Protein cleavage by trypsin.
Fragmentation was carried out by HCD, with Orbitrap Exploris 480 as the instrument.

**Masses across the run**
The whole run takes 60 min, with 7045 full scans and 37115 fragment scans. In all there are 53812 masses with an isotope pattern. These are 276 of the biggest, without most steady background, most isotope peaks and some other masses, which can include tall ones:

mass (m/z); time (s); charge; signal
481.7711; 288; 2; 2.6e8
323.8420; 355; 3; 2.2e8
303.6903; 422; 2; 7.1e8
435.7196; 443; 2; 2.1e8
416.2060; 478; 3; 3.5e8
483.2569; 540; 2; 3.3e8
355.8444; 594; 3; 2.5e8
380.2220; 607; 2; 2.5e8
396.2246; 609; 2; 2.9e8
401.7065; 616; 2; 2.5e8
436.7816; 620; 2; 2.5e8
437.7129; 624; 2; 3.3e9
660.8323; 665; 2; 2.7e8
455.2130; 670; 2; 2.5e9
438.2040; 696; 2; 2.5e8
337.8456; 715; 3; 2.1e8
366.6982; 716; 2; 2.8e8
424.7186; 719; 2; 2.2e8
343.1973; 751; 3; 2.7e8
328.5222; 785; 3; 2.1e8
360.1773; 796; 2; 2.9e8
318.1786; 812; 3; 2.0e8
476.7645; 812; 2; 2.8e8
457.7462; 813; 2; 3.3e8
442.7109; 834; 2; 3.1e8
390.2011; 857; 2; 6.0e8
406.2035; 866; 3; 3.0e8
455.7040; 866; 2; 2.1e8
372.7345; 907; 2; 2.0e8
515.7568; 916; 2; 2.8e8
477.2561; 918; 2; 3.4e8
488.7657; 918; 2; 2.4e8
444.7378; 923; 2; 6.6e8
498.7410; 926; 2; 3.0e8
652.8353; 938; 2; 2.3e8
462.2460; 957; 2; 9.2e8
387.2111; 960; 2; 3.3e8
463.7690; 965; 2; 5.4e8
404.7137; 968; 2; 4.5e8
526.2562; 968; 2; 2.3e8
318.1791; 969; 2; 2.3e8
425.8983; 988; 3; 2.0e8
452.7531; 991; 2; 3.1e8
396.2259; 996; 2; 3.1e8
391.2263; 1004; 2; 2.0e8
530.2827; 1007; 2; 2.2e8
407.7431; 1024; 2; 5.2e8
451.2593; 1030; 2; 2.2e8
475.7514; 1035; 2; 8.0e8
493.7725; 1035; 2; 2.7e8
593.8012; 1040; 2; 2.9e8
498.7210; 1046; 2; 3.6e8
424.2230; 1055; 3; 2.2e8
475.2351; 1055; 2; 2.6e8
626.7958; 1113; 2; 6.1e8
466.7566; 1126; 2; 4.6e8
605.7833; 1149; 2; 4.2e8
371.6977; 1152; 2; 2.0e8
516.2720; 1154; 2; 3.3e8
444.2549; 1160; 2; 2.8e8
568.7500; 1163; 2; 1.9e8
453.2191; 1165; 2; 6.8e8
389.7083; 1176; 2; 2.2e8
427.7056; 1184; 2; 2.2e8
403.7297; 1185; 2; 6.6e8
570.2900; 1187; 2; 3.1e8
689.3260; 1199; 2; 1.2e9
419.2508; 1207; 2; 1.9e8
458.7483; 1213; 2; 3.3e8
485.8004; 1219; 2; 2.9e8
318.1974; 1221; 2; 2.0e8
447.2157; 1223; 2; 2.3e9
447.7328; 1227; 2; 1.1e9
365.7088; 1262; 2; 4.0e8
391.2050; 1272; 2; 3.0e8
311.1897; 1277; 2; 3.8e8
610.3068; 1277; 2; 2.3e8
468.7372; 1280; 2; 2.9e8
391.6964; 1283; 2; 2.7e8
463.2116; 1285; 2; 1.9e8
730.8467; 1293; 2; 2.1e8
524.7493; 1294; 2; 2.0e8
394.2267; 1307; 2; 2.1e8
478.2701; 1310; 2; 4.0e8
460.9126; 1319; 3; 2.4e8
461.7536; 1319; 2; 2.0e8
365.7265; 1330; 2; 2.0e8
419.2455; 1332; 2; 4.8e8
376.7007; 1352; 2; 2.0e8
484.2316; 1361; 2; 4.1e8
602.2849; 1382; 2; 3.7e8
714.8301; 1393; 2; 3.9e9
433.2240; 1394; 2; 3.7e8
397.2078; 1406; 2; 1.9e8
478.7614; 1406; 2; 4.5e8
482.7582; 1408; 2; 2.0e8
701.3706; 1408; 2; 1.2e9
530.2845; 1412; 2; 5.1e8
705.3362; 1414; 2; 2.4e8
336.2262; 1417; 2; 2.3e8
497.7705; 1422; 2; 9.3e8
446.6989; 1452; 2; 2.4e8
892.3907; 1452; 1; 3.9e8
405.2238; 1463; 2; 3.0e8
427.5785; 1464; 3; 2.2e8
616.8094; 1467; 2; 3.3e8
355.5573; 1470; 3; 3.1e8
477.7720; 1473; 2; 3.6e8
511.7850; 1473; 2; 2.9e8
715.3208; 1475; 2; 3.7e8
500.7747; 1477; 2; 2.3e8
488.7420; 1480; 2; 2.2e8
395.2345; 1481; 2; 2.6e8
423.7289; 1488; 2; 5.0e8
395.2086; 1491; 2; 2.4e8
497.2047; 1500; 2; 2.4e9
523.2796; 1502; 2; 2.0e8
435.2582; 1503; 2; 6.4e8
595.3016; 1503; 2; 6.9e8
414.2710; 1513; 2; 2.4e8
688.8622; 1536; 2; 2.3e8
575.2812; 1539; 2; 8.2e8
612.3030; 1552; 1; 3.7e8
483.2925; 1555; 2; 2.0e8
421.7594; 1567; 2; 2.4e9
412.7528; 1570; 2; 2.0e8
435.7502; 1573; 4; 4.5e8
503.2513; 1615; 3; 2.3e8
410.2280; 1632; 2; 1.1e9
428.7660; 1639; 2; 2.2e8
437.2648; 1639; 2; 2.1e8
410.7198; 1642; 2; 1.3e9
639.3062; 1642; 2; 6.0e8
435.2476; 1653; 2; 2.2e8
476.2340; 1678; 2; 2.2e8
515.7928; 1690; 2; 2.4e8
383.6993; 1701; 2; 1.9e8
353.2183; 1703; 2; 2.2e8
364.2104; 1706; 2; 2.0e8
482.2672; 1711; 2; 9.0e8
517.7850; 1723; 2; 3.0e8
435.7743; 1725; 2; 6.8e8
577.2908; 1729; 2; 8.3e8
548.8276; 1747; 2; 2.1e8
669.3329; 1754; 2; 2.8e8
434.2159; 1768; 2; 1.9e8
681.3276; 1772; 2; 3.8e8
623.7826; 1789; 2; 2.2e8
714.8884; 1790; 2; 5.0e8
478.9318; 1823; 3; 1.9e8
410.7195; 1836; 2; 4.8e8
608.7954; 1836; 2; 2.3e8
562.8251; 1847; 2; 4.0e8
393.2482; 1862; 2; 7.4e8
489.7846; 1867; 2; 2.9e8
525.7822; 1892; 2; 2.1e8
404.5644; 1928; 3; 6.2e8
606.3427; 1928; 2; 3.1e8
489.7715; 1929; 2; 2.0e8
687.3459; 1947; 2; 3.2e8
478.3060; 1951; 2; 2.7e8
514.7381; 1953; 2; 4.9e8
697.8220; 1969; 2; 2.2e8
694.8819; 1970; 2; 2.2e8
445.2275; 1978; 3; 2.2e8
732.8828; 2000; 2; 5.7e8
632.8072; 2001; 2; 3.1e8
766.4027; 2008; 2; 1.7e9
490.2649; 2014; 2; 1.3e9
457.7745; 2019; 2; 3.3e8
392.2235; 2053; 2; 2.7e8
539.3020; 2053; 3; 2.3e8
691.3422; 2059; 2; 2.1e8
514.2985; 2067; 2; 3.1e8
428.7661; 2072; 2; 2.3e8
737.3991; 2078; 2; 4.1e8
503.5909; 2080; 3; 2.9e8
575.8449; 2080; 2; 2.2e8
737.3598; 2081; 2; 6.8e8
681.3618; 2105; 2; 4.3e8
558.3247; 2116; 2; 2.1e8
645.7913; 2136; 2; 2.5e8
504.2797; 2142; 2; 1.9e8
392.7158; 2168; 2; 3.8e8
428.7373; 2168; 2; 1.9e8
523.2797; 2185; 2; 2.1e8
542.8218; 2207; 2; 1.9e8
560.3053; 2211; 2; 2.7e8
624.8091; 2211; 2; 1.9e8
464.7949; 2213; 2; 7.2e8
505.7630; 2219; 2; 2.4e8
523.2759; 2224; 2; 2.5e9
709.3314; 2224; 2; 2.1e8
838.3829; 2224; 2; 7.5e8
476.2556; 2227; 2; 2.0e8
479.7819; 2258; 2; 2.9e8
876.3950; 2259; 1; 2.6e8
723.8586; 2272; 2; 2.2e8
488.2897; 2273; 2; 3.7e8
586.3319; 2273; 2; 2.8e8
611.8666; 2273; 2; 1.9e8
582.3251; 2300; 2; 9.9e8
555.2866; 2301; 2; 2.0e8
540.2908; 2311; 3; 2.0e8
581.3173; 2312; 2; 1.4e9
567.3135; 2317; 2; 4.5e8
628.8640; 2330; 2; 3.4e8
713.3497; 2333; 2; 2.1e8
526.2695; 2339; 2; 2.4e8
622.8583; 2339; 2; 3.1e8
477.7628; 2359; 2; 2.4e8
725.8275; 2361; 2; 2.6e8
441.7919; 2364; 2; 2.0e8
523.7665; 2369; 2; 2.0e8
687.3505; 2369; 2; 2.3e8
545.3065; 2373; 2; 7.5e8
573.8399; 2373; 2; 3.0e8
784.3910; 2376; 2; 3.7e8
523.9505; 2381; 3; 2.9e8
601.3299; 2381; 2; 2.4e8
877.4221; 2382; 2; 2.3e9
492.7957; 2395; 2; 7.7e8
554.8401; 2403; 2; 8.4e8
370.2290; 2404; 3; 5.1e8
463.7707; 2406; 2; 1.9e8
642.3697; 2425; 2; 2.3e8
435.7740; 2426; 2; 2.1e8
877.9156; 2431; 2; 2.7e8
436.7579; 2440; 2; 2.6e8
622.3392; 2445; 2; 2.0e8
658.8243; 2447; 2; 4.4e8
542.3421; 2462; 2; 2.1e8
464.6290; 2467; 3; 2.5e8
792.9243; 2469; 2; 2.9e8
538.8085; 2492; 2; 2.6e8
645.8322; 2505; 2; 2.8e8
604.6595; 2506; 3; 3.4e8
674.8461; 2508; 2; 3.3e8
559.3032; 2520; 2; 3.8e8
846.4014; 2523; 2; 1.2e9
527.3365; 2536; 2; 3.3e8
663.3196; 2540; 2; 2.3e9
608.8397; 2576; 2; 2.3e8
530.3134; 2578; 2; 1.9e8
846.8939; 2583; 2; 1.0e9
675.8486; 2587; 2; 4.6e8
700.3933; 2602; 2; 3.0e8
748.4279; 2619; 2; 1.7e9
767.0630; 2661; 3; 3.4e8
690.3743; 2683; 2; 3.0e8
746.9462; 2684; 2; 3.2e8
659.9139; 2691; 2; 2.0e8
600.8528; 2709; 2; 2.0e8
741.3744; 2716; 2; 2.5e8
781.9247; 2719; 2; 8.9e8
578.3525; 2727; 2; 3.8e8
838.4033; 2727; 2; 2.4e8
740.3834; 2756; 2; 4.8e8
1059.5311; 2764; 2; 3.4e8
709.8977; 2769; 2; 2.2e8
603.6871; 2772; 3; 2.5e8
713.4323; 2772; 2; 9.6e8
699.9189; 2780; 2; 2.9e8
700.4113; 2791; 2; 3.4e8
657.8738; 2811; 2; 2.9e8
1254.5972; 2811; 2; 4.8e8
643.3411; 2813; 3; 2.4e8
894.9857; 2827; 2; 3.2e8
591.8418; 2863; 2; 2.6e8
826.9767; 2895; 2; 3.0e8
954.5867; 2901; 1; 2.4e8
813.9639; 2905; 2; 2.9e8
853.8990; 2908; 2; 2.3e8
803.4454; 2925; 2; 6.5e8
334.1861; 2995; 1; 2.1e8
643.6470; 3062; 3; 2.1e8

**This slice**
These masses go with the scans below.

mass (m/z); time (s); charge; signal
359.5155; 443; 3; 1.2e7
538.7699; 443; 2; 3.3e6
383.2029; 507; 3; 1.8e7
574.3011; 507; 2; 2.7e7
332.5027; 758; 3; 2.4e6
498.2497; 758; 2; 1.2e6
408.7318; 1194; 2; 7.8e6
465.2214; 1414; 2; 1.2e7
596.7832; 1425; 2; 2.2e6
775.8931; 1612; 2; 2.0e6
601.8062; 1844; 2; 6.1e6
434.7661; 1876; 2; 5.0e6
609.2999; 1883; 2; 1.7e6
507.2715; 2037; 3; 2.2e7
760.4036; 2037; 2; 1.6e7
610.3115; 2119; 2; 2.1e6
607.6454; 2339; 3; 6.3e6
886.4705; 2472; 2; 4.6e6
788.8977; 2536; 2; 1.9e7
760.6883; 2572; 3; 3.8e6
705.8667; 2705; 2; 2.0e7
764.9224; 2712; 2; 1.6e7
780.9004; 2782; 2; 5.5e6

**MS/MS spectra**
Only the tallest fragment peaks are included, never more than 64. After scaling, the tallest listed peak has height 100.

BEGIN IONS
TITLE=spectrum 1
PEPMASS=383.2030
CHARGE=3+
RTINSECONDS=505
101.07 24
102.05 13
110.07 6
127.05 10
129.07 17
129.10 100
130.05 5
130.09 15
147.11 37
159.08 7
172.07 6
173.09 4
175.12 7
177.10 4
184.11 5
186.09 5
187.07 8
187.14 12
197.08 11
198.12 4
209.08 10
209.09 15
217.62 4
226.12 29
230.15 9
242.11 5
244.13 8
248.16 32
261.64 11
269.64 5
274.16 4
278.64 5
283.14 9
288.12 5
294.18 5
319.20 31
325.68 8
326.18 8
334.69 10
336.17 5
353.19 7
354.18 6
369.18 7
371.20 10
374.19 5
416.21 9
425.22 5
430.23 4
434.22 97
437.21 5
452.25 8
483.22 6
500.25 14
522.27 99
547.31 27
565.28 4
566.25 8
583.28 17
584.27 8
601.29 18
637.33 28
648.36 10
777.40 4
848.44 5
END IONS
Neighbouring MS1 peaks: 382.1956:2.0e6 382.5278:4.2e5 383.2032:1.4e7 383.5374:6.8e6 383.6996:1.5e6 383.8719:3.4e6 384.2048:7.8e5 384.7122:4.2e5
Marked peaks: 102.05 E immonium; 129.10 y1-H2O; 130.09 y1-NH3; 147.11 y1; 159.08 int DA-CO; 172.07 b2; 173.09 int AT; 177.10 b4-H2O++; 187.07 int DA; 217.62 y4++; 230.15 y2-H2O; 242.11 b5-NH3++; 248.16 y2; 274.16 y5++; 283.14 b3-NH3; 288.12 int DAT; 319.20 y3; 353.19 b4-H2O; 354.18 b4-NH3; 371.20 b4; 416.21 y4-H2O; 430.23 int KAET; 434.22 y4; 483.22 b5-NH3; 500.25 b5; 547.31 y5; 583.28 b6-H2O; 584.27 b6-NH3; 601.29 b6; 648.36 y6; 777.40 y7; 848.44 y8
Best candidate: GNKAETLDATK (high, 99%)

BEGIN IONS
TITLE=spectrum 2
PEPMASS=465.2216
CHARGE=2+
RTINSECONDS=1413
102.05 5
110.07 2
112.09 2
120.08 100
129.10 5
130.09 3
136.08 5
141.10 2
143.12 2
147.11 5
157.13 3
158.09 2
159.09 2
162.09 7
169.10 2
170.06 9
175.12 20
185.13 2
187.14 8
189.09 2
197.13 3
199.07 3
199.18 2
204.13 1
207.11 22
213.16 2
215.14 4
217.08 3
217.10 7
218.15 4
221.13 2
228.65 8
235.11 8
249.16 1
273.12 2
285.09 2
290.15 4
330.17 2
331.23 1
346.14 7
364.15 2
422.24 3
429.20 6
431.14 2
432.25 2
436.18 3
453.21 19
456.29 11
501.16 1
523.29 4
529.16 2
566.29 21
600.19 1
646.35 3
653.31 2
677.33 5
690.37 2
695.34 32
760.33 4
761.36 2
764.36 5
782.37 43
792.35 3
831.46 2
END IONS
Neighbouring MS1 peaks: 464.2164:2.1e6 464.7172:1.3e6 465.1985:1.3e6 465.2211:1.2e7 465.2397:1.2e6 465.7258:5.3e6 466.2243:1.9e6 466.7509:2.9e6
Marked peaks: 102.05 E immonium; 112.09 R-NH3 immonium; 120.08 F immonium; 136.08 Y immonium; 158.09 y1-NH3; 175.12 y1; 189.09 int SE-CO; 199.07 int SE-H2O; 207.11 a2; 217.08 int SE; 217.10 b2-H2O; 235.11 b2; 273.12 y2-NH3; 290.15 y2; 330.17 int SEI; 346.14 b3-H2O; 364.15 b3; 436.18 y3-NH3; 453.21 y3; 566.29 y4; 677.33 y5-H2O; 695.34 y5; 764.36 y6-H2O; 782.37 y6
Best candidate: FSEIYDR (high, 99%)

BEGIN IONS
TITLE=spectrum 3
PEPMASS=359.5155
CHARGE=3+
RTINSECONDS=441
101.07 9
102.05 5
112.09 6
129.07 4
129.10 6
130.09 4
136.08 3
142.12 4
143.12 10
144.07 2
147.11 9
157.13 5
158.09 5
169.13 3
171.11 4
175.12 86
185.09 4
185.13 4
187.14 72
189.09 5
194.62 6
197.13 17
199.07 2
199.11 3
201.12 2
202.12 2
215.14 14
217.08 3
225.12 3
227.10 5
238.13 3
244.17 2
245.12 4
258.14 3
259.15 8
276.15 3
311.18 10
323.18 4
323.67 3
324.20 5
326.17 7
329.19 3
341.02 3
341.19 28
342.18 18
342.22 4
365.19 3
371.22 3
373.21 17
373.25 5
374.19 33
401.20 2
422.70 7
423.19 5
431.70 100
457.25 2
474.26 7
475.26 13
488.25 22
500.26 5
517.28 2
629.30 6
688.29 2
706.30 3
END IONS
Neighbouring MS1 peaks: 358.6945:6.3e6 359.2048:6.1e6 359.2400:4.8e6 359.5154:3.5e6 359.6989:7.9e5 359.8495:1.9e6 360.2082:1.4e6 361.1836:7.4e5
Marked peaks: 102.05 E immonium; 112.09 R-NH3 immonium; 158.09 y1-NH3; 175.12 y1; 187.14 a2; 189.09 int DT-CO; 194.62 y3++; 197.13 b2-H2O; 199.07 int DT-H2O; 215.14 b2; 217.08 int DT; 259.15 y4++; 323.67 y5++; 365.19 y6-H2O++; 371.22 y3-NH3; 374.19 y6++; 422.70 y7-H2O++; 423.19 y7-NH3++; 431.70 y7++; 488.25 y8++; 500.26 y4-NH3; 517.28 y4; 629.30 y5-NH3
Best candidate: TIDTEEGRR (high, 99%)

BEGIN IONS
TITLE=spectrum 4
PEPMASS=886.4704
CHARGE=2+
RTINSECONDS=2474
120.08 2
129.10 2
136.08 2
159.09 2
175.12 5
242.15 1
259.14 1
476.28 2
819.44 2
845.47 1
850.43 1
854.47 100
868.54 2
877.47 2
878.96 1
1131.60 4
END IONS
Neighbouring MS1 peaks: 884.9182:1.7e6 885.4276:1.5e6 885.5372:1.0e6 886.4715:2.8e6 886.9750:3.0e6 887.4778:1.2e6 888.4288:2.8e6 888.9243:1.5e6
Marked peaks: 175.12 y1; 259.14 y2-NH3; 476.28 y4; 850.43 y8; 854.47 parent-CH4SO++; 877.47 parent-H2O++; 1131.60 y11
Best candidate: [Gln->pyro-Glu]-QLLM[Oxidation]RPAISASESITR (fairly high, 90%)

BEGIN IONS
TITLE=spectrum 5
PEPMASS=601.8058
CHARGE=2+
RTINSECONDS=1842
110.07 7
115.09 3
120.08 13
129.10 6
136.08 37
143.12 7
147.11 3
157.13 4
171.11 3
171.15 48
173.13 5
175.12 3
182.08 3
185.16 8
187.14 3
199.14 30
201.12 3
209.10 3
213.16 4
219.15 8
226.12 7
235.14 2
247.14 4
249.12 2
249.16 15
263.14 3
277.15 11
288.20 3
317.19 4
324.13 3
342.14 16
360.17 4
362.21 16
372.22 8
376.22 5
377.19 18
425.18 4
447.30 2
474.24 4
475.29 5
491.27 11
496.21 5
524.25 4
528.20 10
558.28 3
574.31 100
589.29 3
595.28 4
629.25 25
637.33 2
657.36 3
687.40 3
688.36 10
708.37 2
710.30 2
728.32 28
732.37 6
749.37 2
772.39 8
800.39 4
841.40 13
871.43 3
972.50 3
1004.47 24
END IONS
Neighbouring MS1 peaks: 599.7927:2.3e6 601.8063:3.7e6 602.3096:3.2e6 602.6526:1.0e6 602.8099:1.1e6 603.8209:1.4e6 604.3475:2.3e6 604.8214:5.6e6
Marked peaks: 110.07 H immonium; 136.08 Y immonium; 171.15 a2; 173.13 int VT-CO; 185.16 int LV-CO; 199.14 b2; 201.12 int VT; 209.10 int HA; 213.16 int LV; 235.14 int VY-CO; 249.16 int YL-CO; 263.14 int VY; 277.15 int YL; 324.13 y3-H2O; 342.14 y3; 362.21 b3; 376.22 int VYL; 425.18 int TGEH; 447.30 a4; 475.29 b4; 528.20 y5; 629.25 y6; 710.30 y7-H2O; 728.32 y7; 841.40 y8; 1004.47 y9
Best candidate: VVYLVTGEHAD (high, 99%)

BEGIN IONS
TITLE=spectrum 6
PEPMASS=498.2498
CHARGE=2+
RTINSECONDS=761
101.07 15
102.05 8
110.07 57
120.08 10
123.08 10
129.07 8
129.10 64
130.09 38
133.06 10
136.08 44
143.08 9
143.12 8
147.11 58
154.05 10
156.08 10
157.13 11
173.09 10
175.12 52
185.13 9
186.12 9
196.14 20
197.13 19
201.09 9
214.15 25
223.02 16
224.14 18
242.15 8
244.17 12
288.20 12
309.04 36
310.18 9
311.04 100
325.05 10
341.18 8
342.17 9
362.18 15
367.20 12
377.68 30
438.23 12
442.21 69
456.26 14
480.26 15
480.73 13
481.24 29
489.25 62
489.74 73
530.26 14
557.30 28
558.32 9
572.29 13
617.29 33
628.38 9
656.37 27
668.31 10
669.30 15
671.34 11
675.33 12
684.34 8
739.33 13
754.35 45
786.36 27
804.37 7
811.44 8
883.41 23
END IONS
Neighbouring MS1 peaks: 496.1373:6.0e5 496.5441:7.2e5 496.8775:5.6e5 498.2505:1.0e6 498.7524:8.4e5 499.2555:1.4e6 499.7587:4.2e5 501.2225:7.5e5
Marked peaks: 101.07 a1; 110.07 H immonium; 129.10 y1-H2O; 130.09 y1-NH3; 136.08 Y immonium; 147.11 y1; 214.15 a2; 224.14 b2-H2O; 242.15 b2; 310.18 y2; 362.18 b3-NH3; 367.20 y3; 377.68 y6++; 489.25 parent-H2O++; 489.74 parent-NH3++; 530.26 y4; 617.29 y5; 668.31 b6-H2O; 669.30 b6-NH3; 754.35 y6
Best candidate: QLHSYGYK (high, 99%)

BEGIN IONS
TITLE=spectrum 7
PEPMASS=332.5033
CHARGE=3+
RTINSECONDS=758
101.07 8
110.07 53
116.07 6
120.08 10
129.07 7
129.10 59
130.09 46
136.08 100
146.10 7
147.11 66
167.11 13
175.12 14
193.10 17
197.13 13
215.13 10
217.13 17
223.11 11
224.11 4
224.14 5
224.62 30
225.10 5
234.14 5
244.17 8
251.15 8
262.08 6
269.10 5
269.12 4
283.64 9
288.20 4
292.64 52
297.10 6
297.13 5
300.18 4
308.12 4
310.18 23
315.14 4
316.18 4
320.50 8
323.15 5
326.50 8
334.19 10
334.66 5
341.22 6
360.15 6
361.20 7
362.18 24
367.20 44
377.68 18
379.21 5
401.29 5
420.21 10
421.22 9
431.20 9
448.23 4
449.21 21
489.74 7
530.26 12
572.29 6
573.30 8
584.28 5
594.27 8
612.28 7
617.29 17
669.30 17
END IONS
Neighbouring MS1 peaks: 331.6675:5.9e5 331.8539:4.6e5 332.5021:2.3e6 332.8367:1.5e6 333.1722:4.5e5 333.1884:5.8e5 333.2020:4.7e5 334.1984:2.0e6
Same neutral mass as scan 6, at another charge and at about the same time. The peaks in common include scan 6's y1, y2, y3, y4, y5 and y6++.
Marked peaks: 101.07 a1; 110.07 H immonium; 129.10 y1-H2O; 130.09 y1-NH3; 136.08 Y immonium; 147.11 y1; 224.14 b2-H2O; 224.62 b4-H2O++; 225.10 int HS; 251.15 int LH; 308.12 int SYG; 310.18 y2; 326.50 parent-H2O+++; 334.66 b6-H2O++; 361.20 b3-H2O; 362.18 b3-NH3; 367.20 y3; 377.68 y6++; 379.21 b3; 448.23 b4-H2O; 449.21 b4-NH3; 530.26 y4; 612.28 b5-NH3; 617.29 y5; 669.30 b6-NH3
Best candidate: QLHSYGYK (high, 99%)

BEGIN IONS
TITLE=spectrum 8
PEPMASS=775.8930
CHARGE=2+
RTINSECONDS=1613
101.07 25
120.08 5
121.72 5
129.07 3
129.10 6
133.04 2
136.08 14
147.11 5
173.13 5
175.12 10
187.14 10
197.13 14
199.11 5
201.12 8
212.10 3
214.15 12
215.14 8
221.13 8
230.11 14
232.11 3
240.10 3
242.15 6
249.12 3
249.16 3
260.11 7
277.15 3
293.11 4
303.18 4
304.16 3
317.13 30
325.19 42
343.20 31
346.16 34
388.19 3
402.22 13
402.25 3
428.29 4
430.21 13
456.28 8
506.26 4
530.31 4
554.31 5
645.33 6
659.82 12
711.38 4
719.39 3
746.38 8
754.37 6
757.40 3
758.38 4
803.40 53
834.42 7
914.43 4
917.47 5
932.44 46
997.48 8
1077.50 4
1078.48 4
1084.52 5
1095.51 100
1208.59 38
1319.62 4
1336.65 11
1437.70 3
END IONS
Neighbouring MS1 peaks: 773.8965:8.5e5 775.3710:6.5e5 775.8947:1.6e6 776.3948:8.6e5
Marked peaks: 101.07 Q immonium; 136.08 Y immonium; 175.12 y1; 187.14 a2; 197.13 b2-H2O; 212.10 int TQ-H2O; 214.15 int QI-CO; 215.14 b2; 230.11 int TQ; 242.15 int QI; 249.16 int IY-CO; 277.15 int IY; 293.11 int YE; 303.18 y2; 325.19 b3-H2O; 343.20 b3; 402.25 y3; 428.29 a4; 456.28 b4; 506.26 int TQIY; 530.31 y4; 645.33 y5; 659.82 y11-H2O++; 746.38 y6; 803.40 y7; 914.43 y8-H2O; 932.44 y8; 1077.50 y9-H2O; 1078.48 y9-NH3; 1095.51 y9; 1208.59 y10; 1319.62 y11-NH3; 1336.65 y11; 1437.70 y12
Best candidate: ITQIYEGTN[Deamidated]QVQR (fairly high, 95%)

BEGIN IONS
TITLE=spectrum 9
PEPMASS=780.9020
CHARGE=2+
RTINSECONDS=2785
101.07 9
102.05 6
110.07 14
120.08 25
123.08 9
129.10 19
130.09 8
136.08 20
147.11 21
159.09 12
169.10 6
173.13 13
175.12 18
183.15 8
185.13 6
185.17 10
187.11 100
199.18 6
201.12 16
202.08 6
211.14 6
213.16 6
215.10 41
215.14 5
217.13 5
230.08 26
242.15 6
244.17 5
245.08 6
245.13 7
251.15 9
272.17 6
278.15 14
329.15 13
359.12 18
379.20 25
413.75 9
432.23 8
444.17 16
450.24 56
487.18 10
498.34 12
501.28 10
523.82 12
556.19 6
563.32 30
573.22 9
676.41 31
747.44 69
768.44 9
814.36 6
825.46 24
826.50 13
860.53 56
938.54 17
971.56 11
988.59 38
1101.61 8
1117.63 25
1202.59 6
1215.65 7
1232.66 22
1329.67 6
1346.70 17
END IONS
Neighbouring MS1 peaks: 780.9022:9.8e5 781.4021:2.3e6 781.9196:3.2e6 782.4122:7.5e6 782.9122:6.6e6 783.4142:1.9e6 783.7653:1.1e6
Marked peaks: 101.07 Q immonium; 102.05 E immonium; 129.10 y1-H2O; 130.09 y1-NH3; 147.11 y1; 185.13 int LA; 187.11 a2; 202.08 int ND-CO; 215.10 b2; 230.08 int ND; 242.15 int QL; 245.08 int DE; 278.15 y2; 329.15 b3; 359.12 int NDE; 379.20 y3; 432.23 y4-H2O; 444.17 b4; 450.24 y4; 487.18 int NDEQ; 556.19 b5-NH3; 563.32 y5; 573.22 b5; 676.41 y6; 747.44 y7; 814.36 b7; 860.53 y8; 971.56 y9-NH3; 988.59 y9; 1117.63 y10; 1232.66 y11; 1329.67 y12-NH3; 1346.70 y12
Best candidate: DVNDEQLALIATMK (high, 99%)

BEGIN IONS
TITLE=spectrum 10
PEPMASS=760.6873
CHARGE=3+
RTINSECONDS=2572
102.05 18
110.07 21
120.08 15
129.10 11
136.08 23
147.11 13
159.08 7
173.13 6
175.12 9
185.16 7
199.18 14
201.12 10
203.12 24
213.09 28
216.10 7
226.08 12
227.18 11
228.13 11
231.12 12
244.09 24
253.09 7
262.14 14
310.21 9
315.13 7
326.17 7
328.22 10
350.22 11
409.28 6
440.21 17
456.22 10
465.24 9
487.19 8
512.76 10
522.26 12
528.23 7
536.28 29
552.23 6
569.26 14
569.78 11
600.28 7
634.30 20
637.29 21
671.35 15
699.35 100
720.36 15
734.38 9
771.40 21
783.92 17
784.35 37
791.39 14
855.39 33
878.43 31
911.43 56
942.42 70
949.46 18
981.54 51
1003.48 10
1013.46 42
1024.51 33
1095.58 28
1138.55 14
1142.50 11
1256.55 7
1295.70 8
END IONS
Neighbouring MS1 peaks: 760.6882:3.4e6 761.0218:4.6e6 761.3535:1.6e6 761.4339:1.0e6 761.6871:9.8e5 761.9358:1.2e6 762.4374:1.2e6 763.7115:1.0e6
Marked peaks: 102.05 E immonium; 110.07 H immonium; 120.08 F immonium; 129.10 y1-H2O; 136.08 Y immonium; 147.11 y1; 159.08 int AS; 185.16 a2; 213.09 int PD; 216.10 int NE-CO; 226.08 int NE-H2O; 228.13 int LN; 244.09 int NE; 253.09 int HD; 262.14 y2; 315.13 int NEA; 326.17 int PDL; 350.22 b3; 440.21 int PDLN; 456.22 b8++; 465.24 b4; 487.19 int HDAY; 512.76 b9++; 522.26 y4; 536.28 b5; 569.26 int PDLNE; 569.78 b10++; 634.30 b11++; 637.29 y5; 671.35 a6; 699.35 b6; 720.36 y6-CH4SO; 784.35 y6; 791.39 y7-CH4SO; 855.39 y7; 878.43 y8-CH4SO; 911.43 b8; 942.42 y8; 949.46 y9-CH4SO; 1013.46 y9; 1024.51 b9; 1138.55 b10; 1142.50 y10; 1256.55 y11
Best candidate: VLHDAYPDLNEASAFDM[Oxidation]IDK (high, 99%)

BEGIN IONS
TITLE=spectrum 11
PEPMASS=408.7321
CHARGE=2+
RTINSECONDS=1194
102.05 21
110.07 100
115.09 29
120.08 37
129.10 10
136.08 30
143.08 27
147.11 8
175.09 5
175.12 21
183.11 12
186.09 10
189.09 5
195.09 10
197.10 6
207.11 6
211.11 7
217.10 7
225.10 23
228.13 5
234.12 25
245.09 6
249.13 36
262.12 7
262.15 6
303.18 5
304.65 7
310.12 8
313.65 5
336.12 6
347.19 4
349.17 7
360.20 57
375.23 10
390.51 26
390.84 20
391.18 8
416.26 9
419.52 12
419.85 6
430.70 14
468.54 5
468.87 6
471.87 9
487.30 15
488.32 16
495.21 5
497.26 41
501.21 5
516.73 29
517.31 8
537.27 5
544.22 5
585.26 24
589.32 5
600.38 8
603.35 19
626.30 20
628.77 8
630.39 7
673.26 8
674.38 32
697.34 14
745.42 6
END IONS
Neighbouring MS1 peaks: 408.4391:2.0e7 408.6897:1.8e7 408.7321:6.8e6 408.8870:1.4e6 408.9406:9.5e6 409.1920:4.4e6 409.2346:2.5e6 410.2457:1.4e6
Marked peaks: 115.09 a2; 143.08 b2; 175.12 y1; 262.15 y2; 375.23 y3; 488.32 y4; 603.35 y5; 674.38 y6; 745.42 y7
Best candidate: AAADLISR (high, 99%)
Further peaks fit a co-eluting peptide: LNFSHGDYAEHGQR, charge 4, m/z 408.44; its peaks: 228.13 b2; 303.18 y2; 360.20 y3; 497.26 y4; 626.30 y5; 697.34 y6

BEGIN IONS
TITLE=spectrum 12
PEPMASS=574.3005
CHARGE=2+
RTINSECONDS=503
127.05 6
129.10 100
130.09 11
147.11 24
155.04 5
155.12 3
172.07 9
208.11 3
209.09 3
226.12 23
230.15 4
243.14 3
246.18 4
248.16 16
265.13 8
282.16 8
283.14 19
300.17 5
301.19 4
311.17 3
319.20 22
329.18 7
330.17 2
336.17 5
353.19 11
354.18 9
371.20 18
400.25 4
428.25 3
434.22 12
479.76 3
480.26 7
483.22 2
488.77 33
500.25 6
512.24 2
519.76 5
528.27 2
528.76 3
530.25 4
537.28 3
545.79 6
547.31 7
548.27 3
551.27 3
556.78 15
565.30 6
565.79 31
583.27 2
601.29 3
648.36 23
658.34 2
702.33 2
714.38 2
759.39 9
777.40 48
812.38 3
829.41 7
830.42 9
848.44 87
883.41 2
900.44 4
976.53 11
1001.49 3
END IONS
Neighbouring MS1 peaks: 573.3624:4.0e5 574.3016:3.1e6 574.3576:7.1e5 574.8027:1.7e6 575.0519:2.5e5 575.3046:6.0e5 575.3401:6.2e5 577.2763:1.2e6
Same neutral mass as scan 1, at another charge and at about the same time. Recurring here: that scan's y1, y2, y3, y4, y5, y6, y7 and y8.
Marked peaks: 129.10 y1-H2O; 130.09 y1-NH3; 147.11 y1; 155.04 b2-NH3; 172.07 b2; 230.15 y2-H2O; 243.14 int NK; 248.16 y2; 282.16 b3-H2O; 283.14 b3-NH3; 300.17 b3; 301.19 y3-H2O; 311.17 int KAE-H2O; 319.20 y3; 329.18 int KAE; 330.17 int TLD; 353.19 b4-H2O; 354.18 b4-NH3; 371.20 b4; 434.22 y4; 479.76 y9-H2O++; 480.26 y9-NH3++; 483.22 b5-NH3; 488.77 y9++; 500.25 b5; 537.28 y10-NH3++; 545.79 y10++; 547.31 y5; 565.30 parent-H2O++; 565.79 parent-NH3++; 601.29 b6; 648.36 y6; 714.38 b7; 759.39 y7-H2O; 777.40 y7; 812.38 b8-NH3; 829.41 b8; 830.42 y8-H2O; 848.44 y8; 883.41 b9-NH3; 900.44 b9; 976.53 y9; 1001.49 b10
Best candidate: GNKAETLDATK (high, 99%)

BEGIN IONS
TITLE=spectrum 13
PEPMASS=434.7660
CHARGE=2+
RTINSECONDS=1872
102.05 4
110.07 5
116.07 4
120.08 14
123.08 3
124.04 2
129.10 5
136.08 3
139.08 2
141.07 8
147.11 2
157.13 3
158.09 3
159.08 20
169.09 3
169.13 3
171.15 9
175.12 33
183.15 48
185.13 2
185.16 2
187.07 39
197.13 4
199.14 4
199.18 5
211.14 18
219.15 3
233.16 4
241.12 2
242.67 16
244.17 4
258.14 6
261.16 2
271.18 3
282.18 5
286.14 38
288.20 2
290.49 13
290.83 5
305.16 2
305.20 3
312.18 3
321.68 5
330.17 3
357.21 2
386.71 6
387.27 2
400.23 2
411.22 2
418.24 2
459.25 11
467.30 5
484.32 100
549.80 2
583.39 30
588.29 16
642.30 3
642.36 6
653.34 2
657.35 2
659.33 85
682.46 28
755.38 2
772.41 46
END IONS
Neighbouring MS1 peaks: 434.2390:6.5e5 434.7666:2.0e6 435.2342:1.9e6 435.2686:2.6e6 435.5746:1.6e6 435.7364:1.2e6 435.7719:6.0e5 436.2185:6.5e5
Marked peaks: 102.05 E immonium; 158.09 y1-NH3; 159.08 a2; 169.13 int VP-CO; 171.15 int VV-CO; 175.12 y1; 187.07 b2; 197.13 int VP; 199.14 int VV; 242.67 y4++; 258.14 a3; 271.18 y2-NH3; 286.14 b3; 288.20 y2; 387.27 y3; 467.30 y4-NH3; 484.32 y4; 583.39 y5; 682.46 y6
Best candidate: GEVVPVLR (high, 99%)

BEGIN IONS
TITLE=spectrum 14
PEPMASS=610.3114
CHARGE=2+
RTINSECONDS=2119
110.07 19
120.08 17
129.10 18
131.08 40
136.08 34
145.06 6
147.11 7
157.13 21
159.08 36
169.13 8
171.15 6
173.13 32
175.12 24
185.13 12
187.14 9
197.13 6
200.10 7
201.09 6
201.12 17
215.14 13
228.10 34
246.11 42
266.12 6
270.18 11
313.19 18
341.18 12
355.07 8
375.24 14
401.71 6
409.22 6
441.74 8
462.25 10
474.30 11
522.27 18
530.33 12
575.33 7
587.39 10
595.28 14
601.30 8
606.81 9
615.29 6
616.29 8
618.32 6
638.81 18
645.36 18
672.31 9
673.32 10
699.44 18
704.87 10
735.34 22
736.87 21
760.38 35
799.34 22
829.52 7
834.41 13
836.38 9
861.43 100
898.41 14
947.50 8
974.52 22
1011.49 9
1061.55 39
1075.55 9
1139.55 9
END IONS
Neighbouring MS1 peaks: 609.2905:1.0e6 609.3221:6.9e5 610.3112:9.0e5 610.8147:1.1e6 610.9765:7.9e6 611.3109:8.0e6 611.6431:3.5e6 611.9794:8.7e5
Marked peaks: 131.08 a2; 159.08 b2; 173.13 int SL-CO; 175.12 y1; 187.14 int LT-CO; 197.13 int LT-H2O; 201.12 int SL; 215.14 int LT; 228.10 b3-H2O; 246.11 b3; 341.18 b4-H2O; 522.27 y9-H2O++; 530.33 y4; 601.30 parent-H2O++; 645.36 y5; 760.38 y6; 861.43 y7; 974.52 y8; 1061.55 y9
Best candidate: SASLTDDELLR (high, 99%)

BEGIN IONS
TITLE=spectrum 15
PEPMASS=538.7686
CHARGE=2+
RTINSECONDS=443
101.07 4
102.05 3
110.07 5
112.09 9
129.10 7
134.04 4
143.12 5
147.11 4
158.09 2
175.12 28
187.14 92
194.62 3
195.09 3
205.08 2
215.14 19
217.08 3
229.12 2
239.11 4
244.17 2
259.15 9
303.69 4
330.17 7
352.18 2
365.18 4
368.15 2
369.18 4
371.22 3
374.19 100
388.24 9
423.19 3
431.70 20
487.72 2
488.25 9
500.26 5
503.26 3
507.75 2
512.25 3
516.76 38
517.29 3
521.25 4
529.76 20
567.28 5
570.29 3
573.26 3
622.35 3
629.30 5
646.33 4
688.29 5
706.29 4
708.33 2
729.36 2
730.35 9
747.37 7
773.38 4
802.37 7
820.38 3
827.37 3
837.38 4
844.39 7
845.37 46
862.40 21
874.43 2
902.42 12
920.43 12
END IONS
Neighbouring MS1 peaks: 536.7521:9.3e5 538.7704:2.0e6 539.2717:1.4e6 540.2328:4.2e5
Same neutral mass as scan 3, at another charge and at about the same time. Recurring here: scan 3's b2, y1, y4, y4++, y6++, y7++ and y8++.
Marked peaks: 102.05 E immonium; 112.09 R-NH3 immonium; 158.09 y1-NH3; 175.12 y1; 187.14 a2; 215.14 b2; 217.08 int DT; 229.12 int ID; 259.15 y4++; 330.17 b3; 365.18 y6-H2O++; 371.22 y3-NH3; 374.19 y6++; 388.24 y3; 423.19 y7-NH3++; 431.70 y7++; 488.25 y8++; 500.26 y4-NH3; 517.29 y4; 529.76 parent-H2O++; 629.30 y5-NH3; 646.33 y5; 729.36 y6-H2O; 730.35 y6-NH3; 747.37 y6; 844.39 y7-H2O; 845.37 y7-NH3; 862.40 y7; 874.43 a8; 902.42 b8
Best candidate: TIDTEEGRR (high, 99%)

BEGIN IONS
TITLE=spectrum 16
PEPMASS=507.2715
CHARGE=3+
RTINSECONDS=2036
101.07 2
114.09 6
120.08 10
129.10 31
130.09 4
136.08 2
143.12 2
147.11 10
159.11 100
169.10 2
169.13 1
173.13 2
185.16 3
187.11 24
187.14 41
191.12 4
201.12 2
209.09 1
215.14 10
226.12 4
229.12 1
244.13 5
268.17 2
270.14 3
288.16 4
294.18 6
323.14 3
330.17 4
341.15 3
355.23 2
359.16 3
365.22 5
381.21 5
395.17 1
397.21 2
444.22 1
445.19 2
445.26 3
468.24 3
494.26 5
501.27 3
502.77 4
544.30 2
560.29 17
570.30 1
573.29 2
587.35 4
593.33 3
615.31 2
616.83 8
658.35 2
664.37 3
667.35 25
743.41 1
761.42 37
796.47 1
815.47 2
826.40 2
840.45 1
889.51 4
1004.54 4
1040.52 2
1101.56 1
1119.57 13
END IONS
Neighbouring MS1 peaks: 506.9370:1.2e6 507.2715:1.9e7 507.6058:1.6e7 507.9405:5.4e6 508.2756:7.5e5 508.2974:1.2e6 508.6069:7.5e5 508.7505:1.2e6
Marked peaks: 120.08 F immonium; 129.10 y1-H2O; 130.09 y1-NH3; 147.11 y1; 159.11 a2; 169.10 b2-H2O; 173.13 int VT-CO; 187.11 b2; 187.14 int TI-CO; 201.12 int VT; 215.14 int TI; 229.12 int ID; 244.13 int DK; 270.14 b3-H2O; 288.16 b3; 294.18 y2; 330.17 int TID; 359.16 int DDK; 365.22 y3; 381.21 y7++; 397.21 int PAID; 445.19 int TIDD; 445.26 y8++; 468.24 int PAIDA; 494.26 y9-NH3++; 501.27 parent-H2O+++; 502.77 y9++; 560.29 y10++; 593.33 y5; 615.31 int PAIDAF; 616.83 y11++; 658.35 y12-H2O++; 664.37 y6; 667.35 y12++; 743.41 y7-H2O; 761.42 y7; 889.51 y8; 1004.54 y9; 1101.56 y10-H2O; 1119.57 y10
Best candidate: SVTIDDKPAIDAFK (high, 99%)

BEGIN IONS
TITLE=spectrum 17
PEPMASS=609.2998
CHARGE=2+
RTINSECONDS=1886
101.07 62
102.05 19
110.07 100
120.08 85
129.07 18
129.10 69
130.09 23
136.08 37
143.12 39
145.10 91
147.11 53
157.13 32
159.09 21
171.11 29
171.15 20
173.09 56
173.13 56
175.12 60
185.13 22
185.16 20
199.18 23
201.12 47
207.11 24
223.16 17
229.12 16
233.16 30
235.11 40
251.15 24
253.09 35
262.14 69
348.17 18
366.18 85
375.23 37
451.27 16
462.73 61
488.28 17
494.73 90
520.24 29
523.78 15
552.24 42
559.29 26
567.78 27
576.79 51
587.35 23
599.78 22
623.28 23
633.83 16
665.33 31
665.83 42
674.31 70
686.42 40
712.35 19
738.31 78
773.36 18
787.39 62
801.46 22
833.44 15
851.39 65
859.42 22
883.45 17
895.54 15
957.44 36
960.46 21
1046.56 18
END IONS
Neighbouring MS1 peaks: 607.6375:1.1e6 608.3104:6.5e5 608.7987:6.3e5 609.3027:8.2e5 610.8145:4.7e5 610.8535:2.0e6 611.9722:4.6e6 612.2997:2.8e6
Marked peaks: 101.07 a2; 120.08 F immonium; 129.07 b2; 129.10 y1-H2O; 130.09 y1-NH3; 147.11 y1; 262.14 y2; 348.17 y6-NH3++; 712.35 y6; 859.42 y7; 960.46 y8
Best candidate: AGQTFTFTTDK at M+1 (fairly high, 85%)

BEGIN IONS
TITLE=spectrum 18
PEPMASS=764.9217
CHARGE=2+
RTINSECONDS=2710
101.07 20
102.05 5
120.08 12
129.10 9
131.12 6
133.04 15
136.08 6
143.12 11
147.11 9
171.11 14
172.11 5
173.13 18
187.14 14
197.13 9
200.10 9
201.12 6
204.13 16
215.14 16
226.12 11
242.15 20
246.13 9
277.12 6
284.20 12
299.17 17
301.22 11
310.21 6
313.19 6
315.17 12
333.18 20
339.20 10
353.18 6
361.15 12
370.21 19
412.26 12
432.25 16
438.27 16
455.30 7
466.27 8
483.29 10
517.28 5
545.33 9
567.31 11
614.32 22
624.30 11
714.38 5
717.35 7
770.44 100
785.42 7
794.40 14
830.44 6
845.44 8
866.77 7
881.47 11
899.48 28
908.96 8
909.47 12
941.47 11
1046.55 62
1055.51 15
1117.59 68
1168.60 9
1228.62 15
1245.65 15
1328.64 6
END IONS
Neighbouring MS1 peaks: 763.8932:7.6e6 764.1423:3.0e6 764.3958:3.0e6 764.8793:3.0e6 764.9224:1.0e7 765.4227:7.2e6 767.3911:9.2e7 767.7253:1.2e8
Marked peaks: 101.07 Q immonium; 102.05 E immonium; 120.08 F immonium; 129.10 y1-H2O; 143.12 a2; 147.11 y1; 171.11 b2; 172.11 int QA-CO; 200.10 int QA; 204.13 y2; 226.12 int PQ; 242.15 int IQ; 277.12 int FE; 284.20 b3; 299.17 int GIQ; 313.19 int IQA; 315.17 y3-H2O; 333.18 y3; 339.20 int PQL; 370.21 int GIQA; 412.26 b4; 432.25 y4; 438.27 int PQLV; 455.30 a5; 466.27 b5-NH3; 483.29 b5; 545.33 y5; 567.31 int PQLVE; 614.32 y11-H2O++; 770.44 y7; 881.47 y8-H2O; 899.48 y8; 1046.55 y9; 1117.59 y10; 1228.62 y11-NH3; 1245.65 y11
Best candidate: LGIQAFEPQLVEGK (high, 99%)

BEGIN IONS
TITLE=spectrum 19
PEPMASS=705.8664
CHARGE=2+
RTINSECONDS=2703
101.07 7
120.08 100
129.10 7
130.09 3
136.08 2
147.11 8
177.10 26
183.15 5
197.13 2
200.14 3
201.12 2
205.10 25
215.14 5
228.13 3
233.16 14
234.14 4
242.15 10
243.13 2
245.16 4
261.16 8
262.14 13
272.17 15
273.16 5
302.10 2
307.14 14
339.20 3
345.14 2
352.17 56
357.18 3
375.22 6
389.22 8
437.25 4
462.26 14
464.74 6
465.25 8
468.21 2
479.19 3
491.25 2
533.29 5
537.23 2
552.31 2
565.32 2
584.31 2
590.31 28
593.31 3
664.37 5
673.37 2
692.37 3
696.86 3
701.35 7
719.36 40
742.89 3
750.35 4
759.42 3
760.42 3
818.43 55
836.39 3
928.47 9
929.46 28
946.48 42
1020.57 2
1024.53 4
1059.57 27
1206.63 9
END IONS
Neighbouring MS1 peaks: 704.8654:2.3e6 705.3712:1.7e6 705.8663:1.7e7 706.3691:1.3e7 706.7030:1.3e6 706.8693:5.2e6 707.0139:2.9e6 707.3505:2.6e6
Marked peaks: 101.07 Q immonium; 120.08 F immonium; 129.10 y1-H2O; 130.09 y1-NH3; 147.11 y1; 177.10 a2; 200.14 int QV-CO; 201.12 int SI; 205.10 b2; 228.13 int QV; 233.16 int FL-CO; 242.15 int LQ; 261.16 int FL; 262.14 y2; 345.14 int EGAS; 352.17 b3; 357.18 int QVE; 375.22 y3; 389.22 int FLQ; 437.25 a4; 462.26 y4; 464.74 y9-H2O++; 465.25 b4; 533.29 y5; 565.32 a5; 590.31 y6; 593.31 b5; 692.37 b6; 696.86 parent-H2O++; 701.35 y7-H2O; 719.36 y7; 818.43 y8; 928.47 y9-H2O; 929.46 y9-NH3; 946.48 y9; 1059.57 y10; 1206.63 y11
Best candidate: GFFLQVEGASIDK (high, 99%)

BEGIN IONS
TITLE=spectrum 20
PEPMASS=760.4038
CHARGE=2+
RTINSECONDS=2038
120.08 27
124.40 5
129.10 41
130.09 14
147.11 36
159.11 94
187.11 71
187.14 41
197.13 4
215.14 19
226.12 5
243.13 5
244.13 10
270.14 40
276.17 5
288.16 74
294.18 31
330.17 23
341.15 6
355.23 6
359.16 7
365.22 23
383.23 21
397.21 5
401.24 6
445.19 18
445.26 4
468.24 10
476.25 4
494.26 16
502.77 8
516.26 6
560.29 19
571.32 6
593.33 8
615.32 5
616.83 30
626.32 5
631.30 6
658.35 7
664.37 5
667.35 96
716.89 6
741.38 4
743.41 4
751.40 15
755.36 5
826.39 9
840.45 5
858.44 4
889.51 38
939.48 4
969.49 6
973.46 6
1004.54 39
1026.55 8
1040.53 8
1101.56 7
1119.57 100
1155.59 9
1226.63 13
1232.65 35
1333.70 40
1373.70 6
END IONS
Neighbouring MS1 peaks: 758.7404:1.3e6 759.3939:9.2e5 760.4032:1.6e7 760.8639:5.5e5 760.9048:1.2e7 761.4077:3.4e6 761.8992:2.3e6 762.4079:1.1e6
The same neutral mass as scan 16, at another charge and at about the same time. Shared peaks include that scan's y8, y8++, y9, y9++, y10, y10++, y11++ and y12++.
Marked peaks: 120.08 F immonium; 129.10 y1-H2O; 130.09 y1-NH3; 147.11 y1; 159.11 a2; 187.11 b2; 187.14 int TI-CO; 197.13 int TI-H2O; 215.14 int TI; 244.13 int DK; 270.14 b3-H2O; 276.17 y2-H2O; 288.16 b3; 294.18 y2; 330.17 int TID; 359.16 int DDK; 365.22 y3; 383.23 b4-H2O; 397.21 int PAID; 401.24 b4; 445.19 int TIDD; 445.26 y8++; 468.24 int PAIDA; 494.26 y9-NH3++; 502.77 y9++; 516.26 b5; 560.29 y10++; 593.33 y5; 615.32 int PAIDAF; 616.83 y11++; 631.30 b6; 658.35 y12-H2O++; 664.37 y6; 667.35 y12++; 716.89 y13++; 741.38 b7-H2O; 743.41 y7-H2O; 751.40 parent-H2O++; 889.51 y8; 1004.54 y9; 1101.56 y10-H2O; 1119.57 y10; 1155.59 b11; 1226.63 b12; 1232.65 y11; 1333.70 y12; 1373.70 b13
Best candidate: SVTIDDKPAIDAFK (high, 99%)

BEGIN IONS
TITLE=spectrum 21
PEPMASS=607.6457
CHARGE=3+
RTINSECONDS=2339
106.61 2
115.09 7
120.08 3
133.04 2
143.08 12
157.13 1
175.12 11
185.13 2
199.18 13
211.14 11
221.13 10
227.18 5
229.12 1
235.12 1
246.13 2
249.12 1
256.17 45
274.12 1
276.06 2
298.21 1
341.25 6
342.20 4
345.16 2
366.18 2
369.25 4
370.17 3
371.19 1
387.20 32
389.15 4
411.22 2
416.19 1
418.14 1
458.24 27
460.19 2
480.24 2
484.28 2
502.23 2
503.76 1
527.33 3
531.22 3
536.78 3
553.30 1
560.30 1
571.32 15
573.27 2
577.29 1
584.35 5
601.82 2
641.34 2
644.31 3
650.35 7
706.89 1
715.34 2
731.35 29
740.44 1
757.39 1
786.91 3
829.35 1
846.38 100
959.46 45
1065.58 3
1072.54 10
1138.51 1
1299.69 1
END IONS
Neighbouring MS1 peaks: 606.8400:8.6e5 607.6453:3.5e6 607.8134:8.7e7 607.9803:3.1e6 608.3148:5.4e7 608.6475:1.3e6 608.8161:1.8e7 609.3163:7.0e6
Marked peaks: 120.08 F immonium; 133.04 C(cam) immonium; 175.12 y1; 221.13 a2; 249.12 b2; 527.33 y5; 584.35 y6; 601.82 y14++; 650.35 y15++; 706.89 y16++; 740.44 y8; 786.91 y17++; 1065.58 y13; 1138.51 b12; 1299.69 y15
Best candidate: TFC[Carbamidomethyl]IPHGGGGPGVGPVGVR (fairly high, 90%)
Further peaks fit a co-eluting peptide: AALIDC[Carbamidomethyl]LAPDR, charge 2, m/z 607.81; its peaks: 143.08 b2; 256.17 b3; 369.25 b4; 387.20 y3; 458.24 y4; 484.28 b5; 571.32 y5; 644.31 b6; 731.35 y6; 757.39 b7; 846.38 y7; 959.46 y8; 1072.54 y9

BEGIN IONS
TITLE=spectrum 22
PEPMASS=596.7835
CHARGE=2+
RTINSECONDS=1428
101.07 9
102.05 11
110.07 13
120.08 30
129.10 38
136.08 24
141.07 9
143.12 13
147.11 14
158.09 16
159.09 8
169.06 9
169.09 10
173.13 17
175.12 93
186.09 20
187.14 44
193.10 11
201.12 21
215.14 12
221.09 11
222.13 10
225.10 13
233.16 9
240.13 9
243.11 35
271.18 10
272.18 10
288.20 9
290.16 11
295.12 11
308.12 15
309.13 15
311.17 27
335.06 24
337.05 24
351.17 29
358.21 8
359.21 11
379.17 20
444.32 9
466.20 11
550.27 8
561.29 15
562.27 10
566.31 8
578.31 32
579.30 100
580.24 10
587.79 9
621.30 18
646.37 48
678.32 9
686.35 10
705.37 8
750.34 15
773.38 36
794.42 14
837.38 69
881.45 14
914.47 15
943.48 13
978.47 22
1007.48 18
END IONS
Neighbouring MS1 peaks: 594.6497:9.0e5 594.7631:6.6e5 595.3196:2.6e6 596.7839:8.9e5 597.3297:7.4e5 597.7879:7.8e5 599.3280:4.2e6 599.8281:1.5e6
Marked peaks: 102.05 E immonium; 158.09 a2; 169.06 b2-NH3; 175.12 y1; 186.09 b2; 225.10 b3-H2O; 243.11 b3; 550.27 y4; 621.30 y5; 686.35 y6-CH4SO; 750.34 y6; 773.38 y7-CH4SO; 837.38 y7; 943.48 y9-CH4SO; 1007.48 y9
Best candidate: ANGLSEAM[Oxidation]LDR (high, 98%)

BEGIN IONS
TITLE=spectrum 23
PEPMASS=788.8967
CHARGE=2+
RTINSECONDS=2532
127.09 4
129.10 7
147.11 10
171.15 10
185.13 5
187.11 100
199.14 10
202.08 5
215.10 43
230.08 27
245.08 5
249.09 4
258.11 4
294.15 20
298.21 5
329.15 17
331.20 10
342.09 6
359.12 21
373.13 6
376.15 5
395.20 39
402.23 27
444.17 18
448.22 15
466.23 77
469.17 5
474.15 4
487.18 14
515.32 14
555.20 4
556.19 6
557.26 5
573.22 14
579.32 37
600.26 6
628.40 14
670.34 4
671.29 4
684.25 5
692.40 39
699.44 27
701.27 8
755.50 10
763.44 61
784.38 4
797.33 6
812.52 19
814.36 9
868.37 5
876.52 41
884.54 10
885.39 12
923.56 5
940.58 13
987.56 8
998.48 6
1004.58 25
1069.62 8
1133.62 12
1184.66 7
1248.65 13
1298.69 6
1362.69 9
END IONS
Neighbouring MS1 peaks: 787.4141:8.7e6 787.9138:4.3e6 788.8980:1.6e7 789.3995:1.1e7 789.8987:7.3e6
Compared with scan 9, this peptide measures about 15.99 Da heavier. The peaks in common include scan 9's b2, b3, b4, b5, b7 and y1. Shifted by that mass: that scan's y2 to 294.15, y3 to 395.20, y4 to 466.23, y5 to 579.32, y6 to 692.40.
Marked peaks: 129.10 y1-H2O; 147.11 y1; 185.13 int LA; 187.11 a2; 202.08 int ND-CO; 215.10 b2; 230.08 int ND; 245.08 int DE; 249.09 int TM[Oxidation]; 258.11 int EQ; 294.15 y2; 298.21 int LAL; 329.15 b3; 331.20 y3-CH4SO; 359.12 int NDE; 373.13 int DEQ; 395.20 y3; 402.23 y4-CH4SO; 444.17 b4; 448.22 y4-H2O; 466.23 y4; 487.18 int NDEQ; 515.32 y5-CH4SO; 555.20 b5-H2O; 556.19 b5-NH3; 573.22 b5; 579.32 y5; 628.40 y6-CH4SO; 684.25 b6-NH3; 692.40 y6; 699.44 y7-CH4SO; 701.27 b6; 763.44 y7; 797.33 b7-NH3; 812.52 y8-CH4SO; 814.36 b7; 868.37 b8-NH3; 876.52 y8; 885.39 b8; 940.58 y9-CH4SO; 987.56 y9-NH3; 998.48 b9; 1004.58 y9; 1069.62 y10-CH4SO; 1133.62 y10; 1184.66 y11-CH4SO; 1248.65 y11; 1298.69 y12-CH4SO; 1362.69 y12
Best candidate: DVNDEQLALIATM[Oxidation]K (high, 99%)

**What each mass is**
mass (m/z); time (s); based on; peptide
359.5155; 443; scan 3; TIDTEEGRR
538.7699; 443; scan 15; TIDTEEGRR
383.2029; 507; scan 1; GNKAETLDATK
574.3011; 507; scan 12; GNKAETLDATK
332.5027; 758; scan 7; QLHSYGYK
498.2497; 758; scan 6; QLHSYGYK
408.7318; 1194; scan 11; AAADLISR
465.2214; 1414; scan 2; FSEIYDR
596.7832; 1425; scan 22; ANGLSEAM[Oxidation]LDR
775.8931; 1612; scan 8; ITQIYEGTN[Deamidated]QVQR
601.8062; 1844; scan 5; VVYLVTGEHAD
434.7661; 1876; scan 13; GEVVPVLR
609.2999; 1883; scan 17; AGQTFTFTTDK at M+1
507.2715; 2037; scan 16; SVTIDDKPAIDAFK
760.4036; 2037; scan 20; SVTIDDKPAIDAFK
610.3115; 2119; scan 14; SASLTDDELLR
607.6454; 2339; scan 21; TFC[Carbamidomethyl]IPHGGGGPGVGPVGVR
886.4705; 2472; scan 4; [Gln->pyro-Glu]-QLLM[Oxidation]RPAISASESITR
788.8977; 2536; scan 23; DVNDEQLALIATM[Oxidation]K
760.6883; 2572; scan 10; VLHDAYPDLNEASAFDM[Oxidation]IDK
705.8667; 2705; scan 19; GFFLQVEGASIDK
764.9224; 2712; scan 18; LGIQAFEPQLVEGK
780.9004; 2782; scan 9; DVNDEQLALIATMK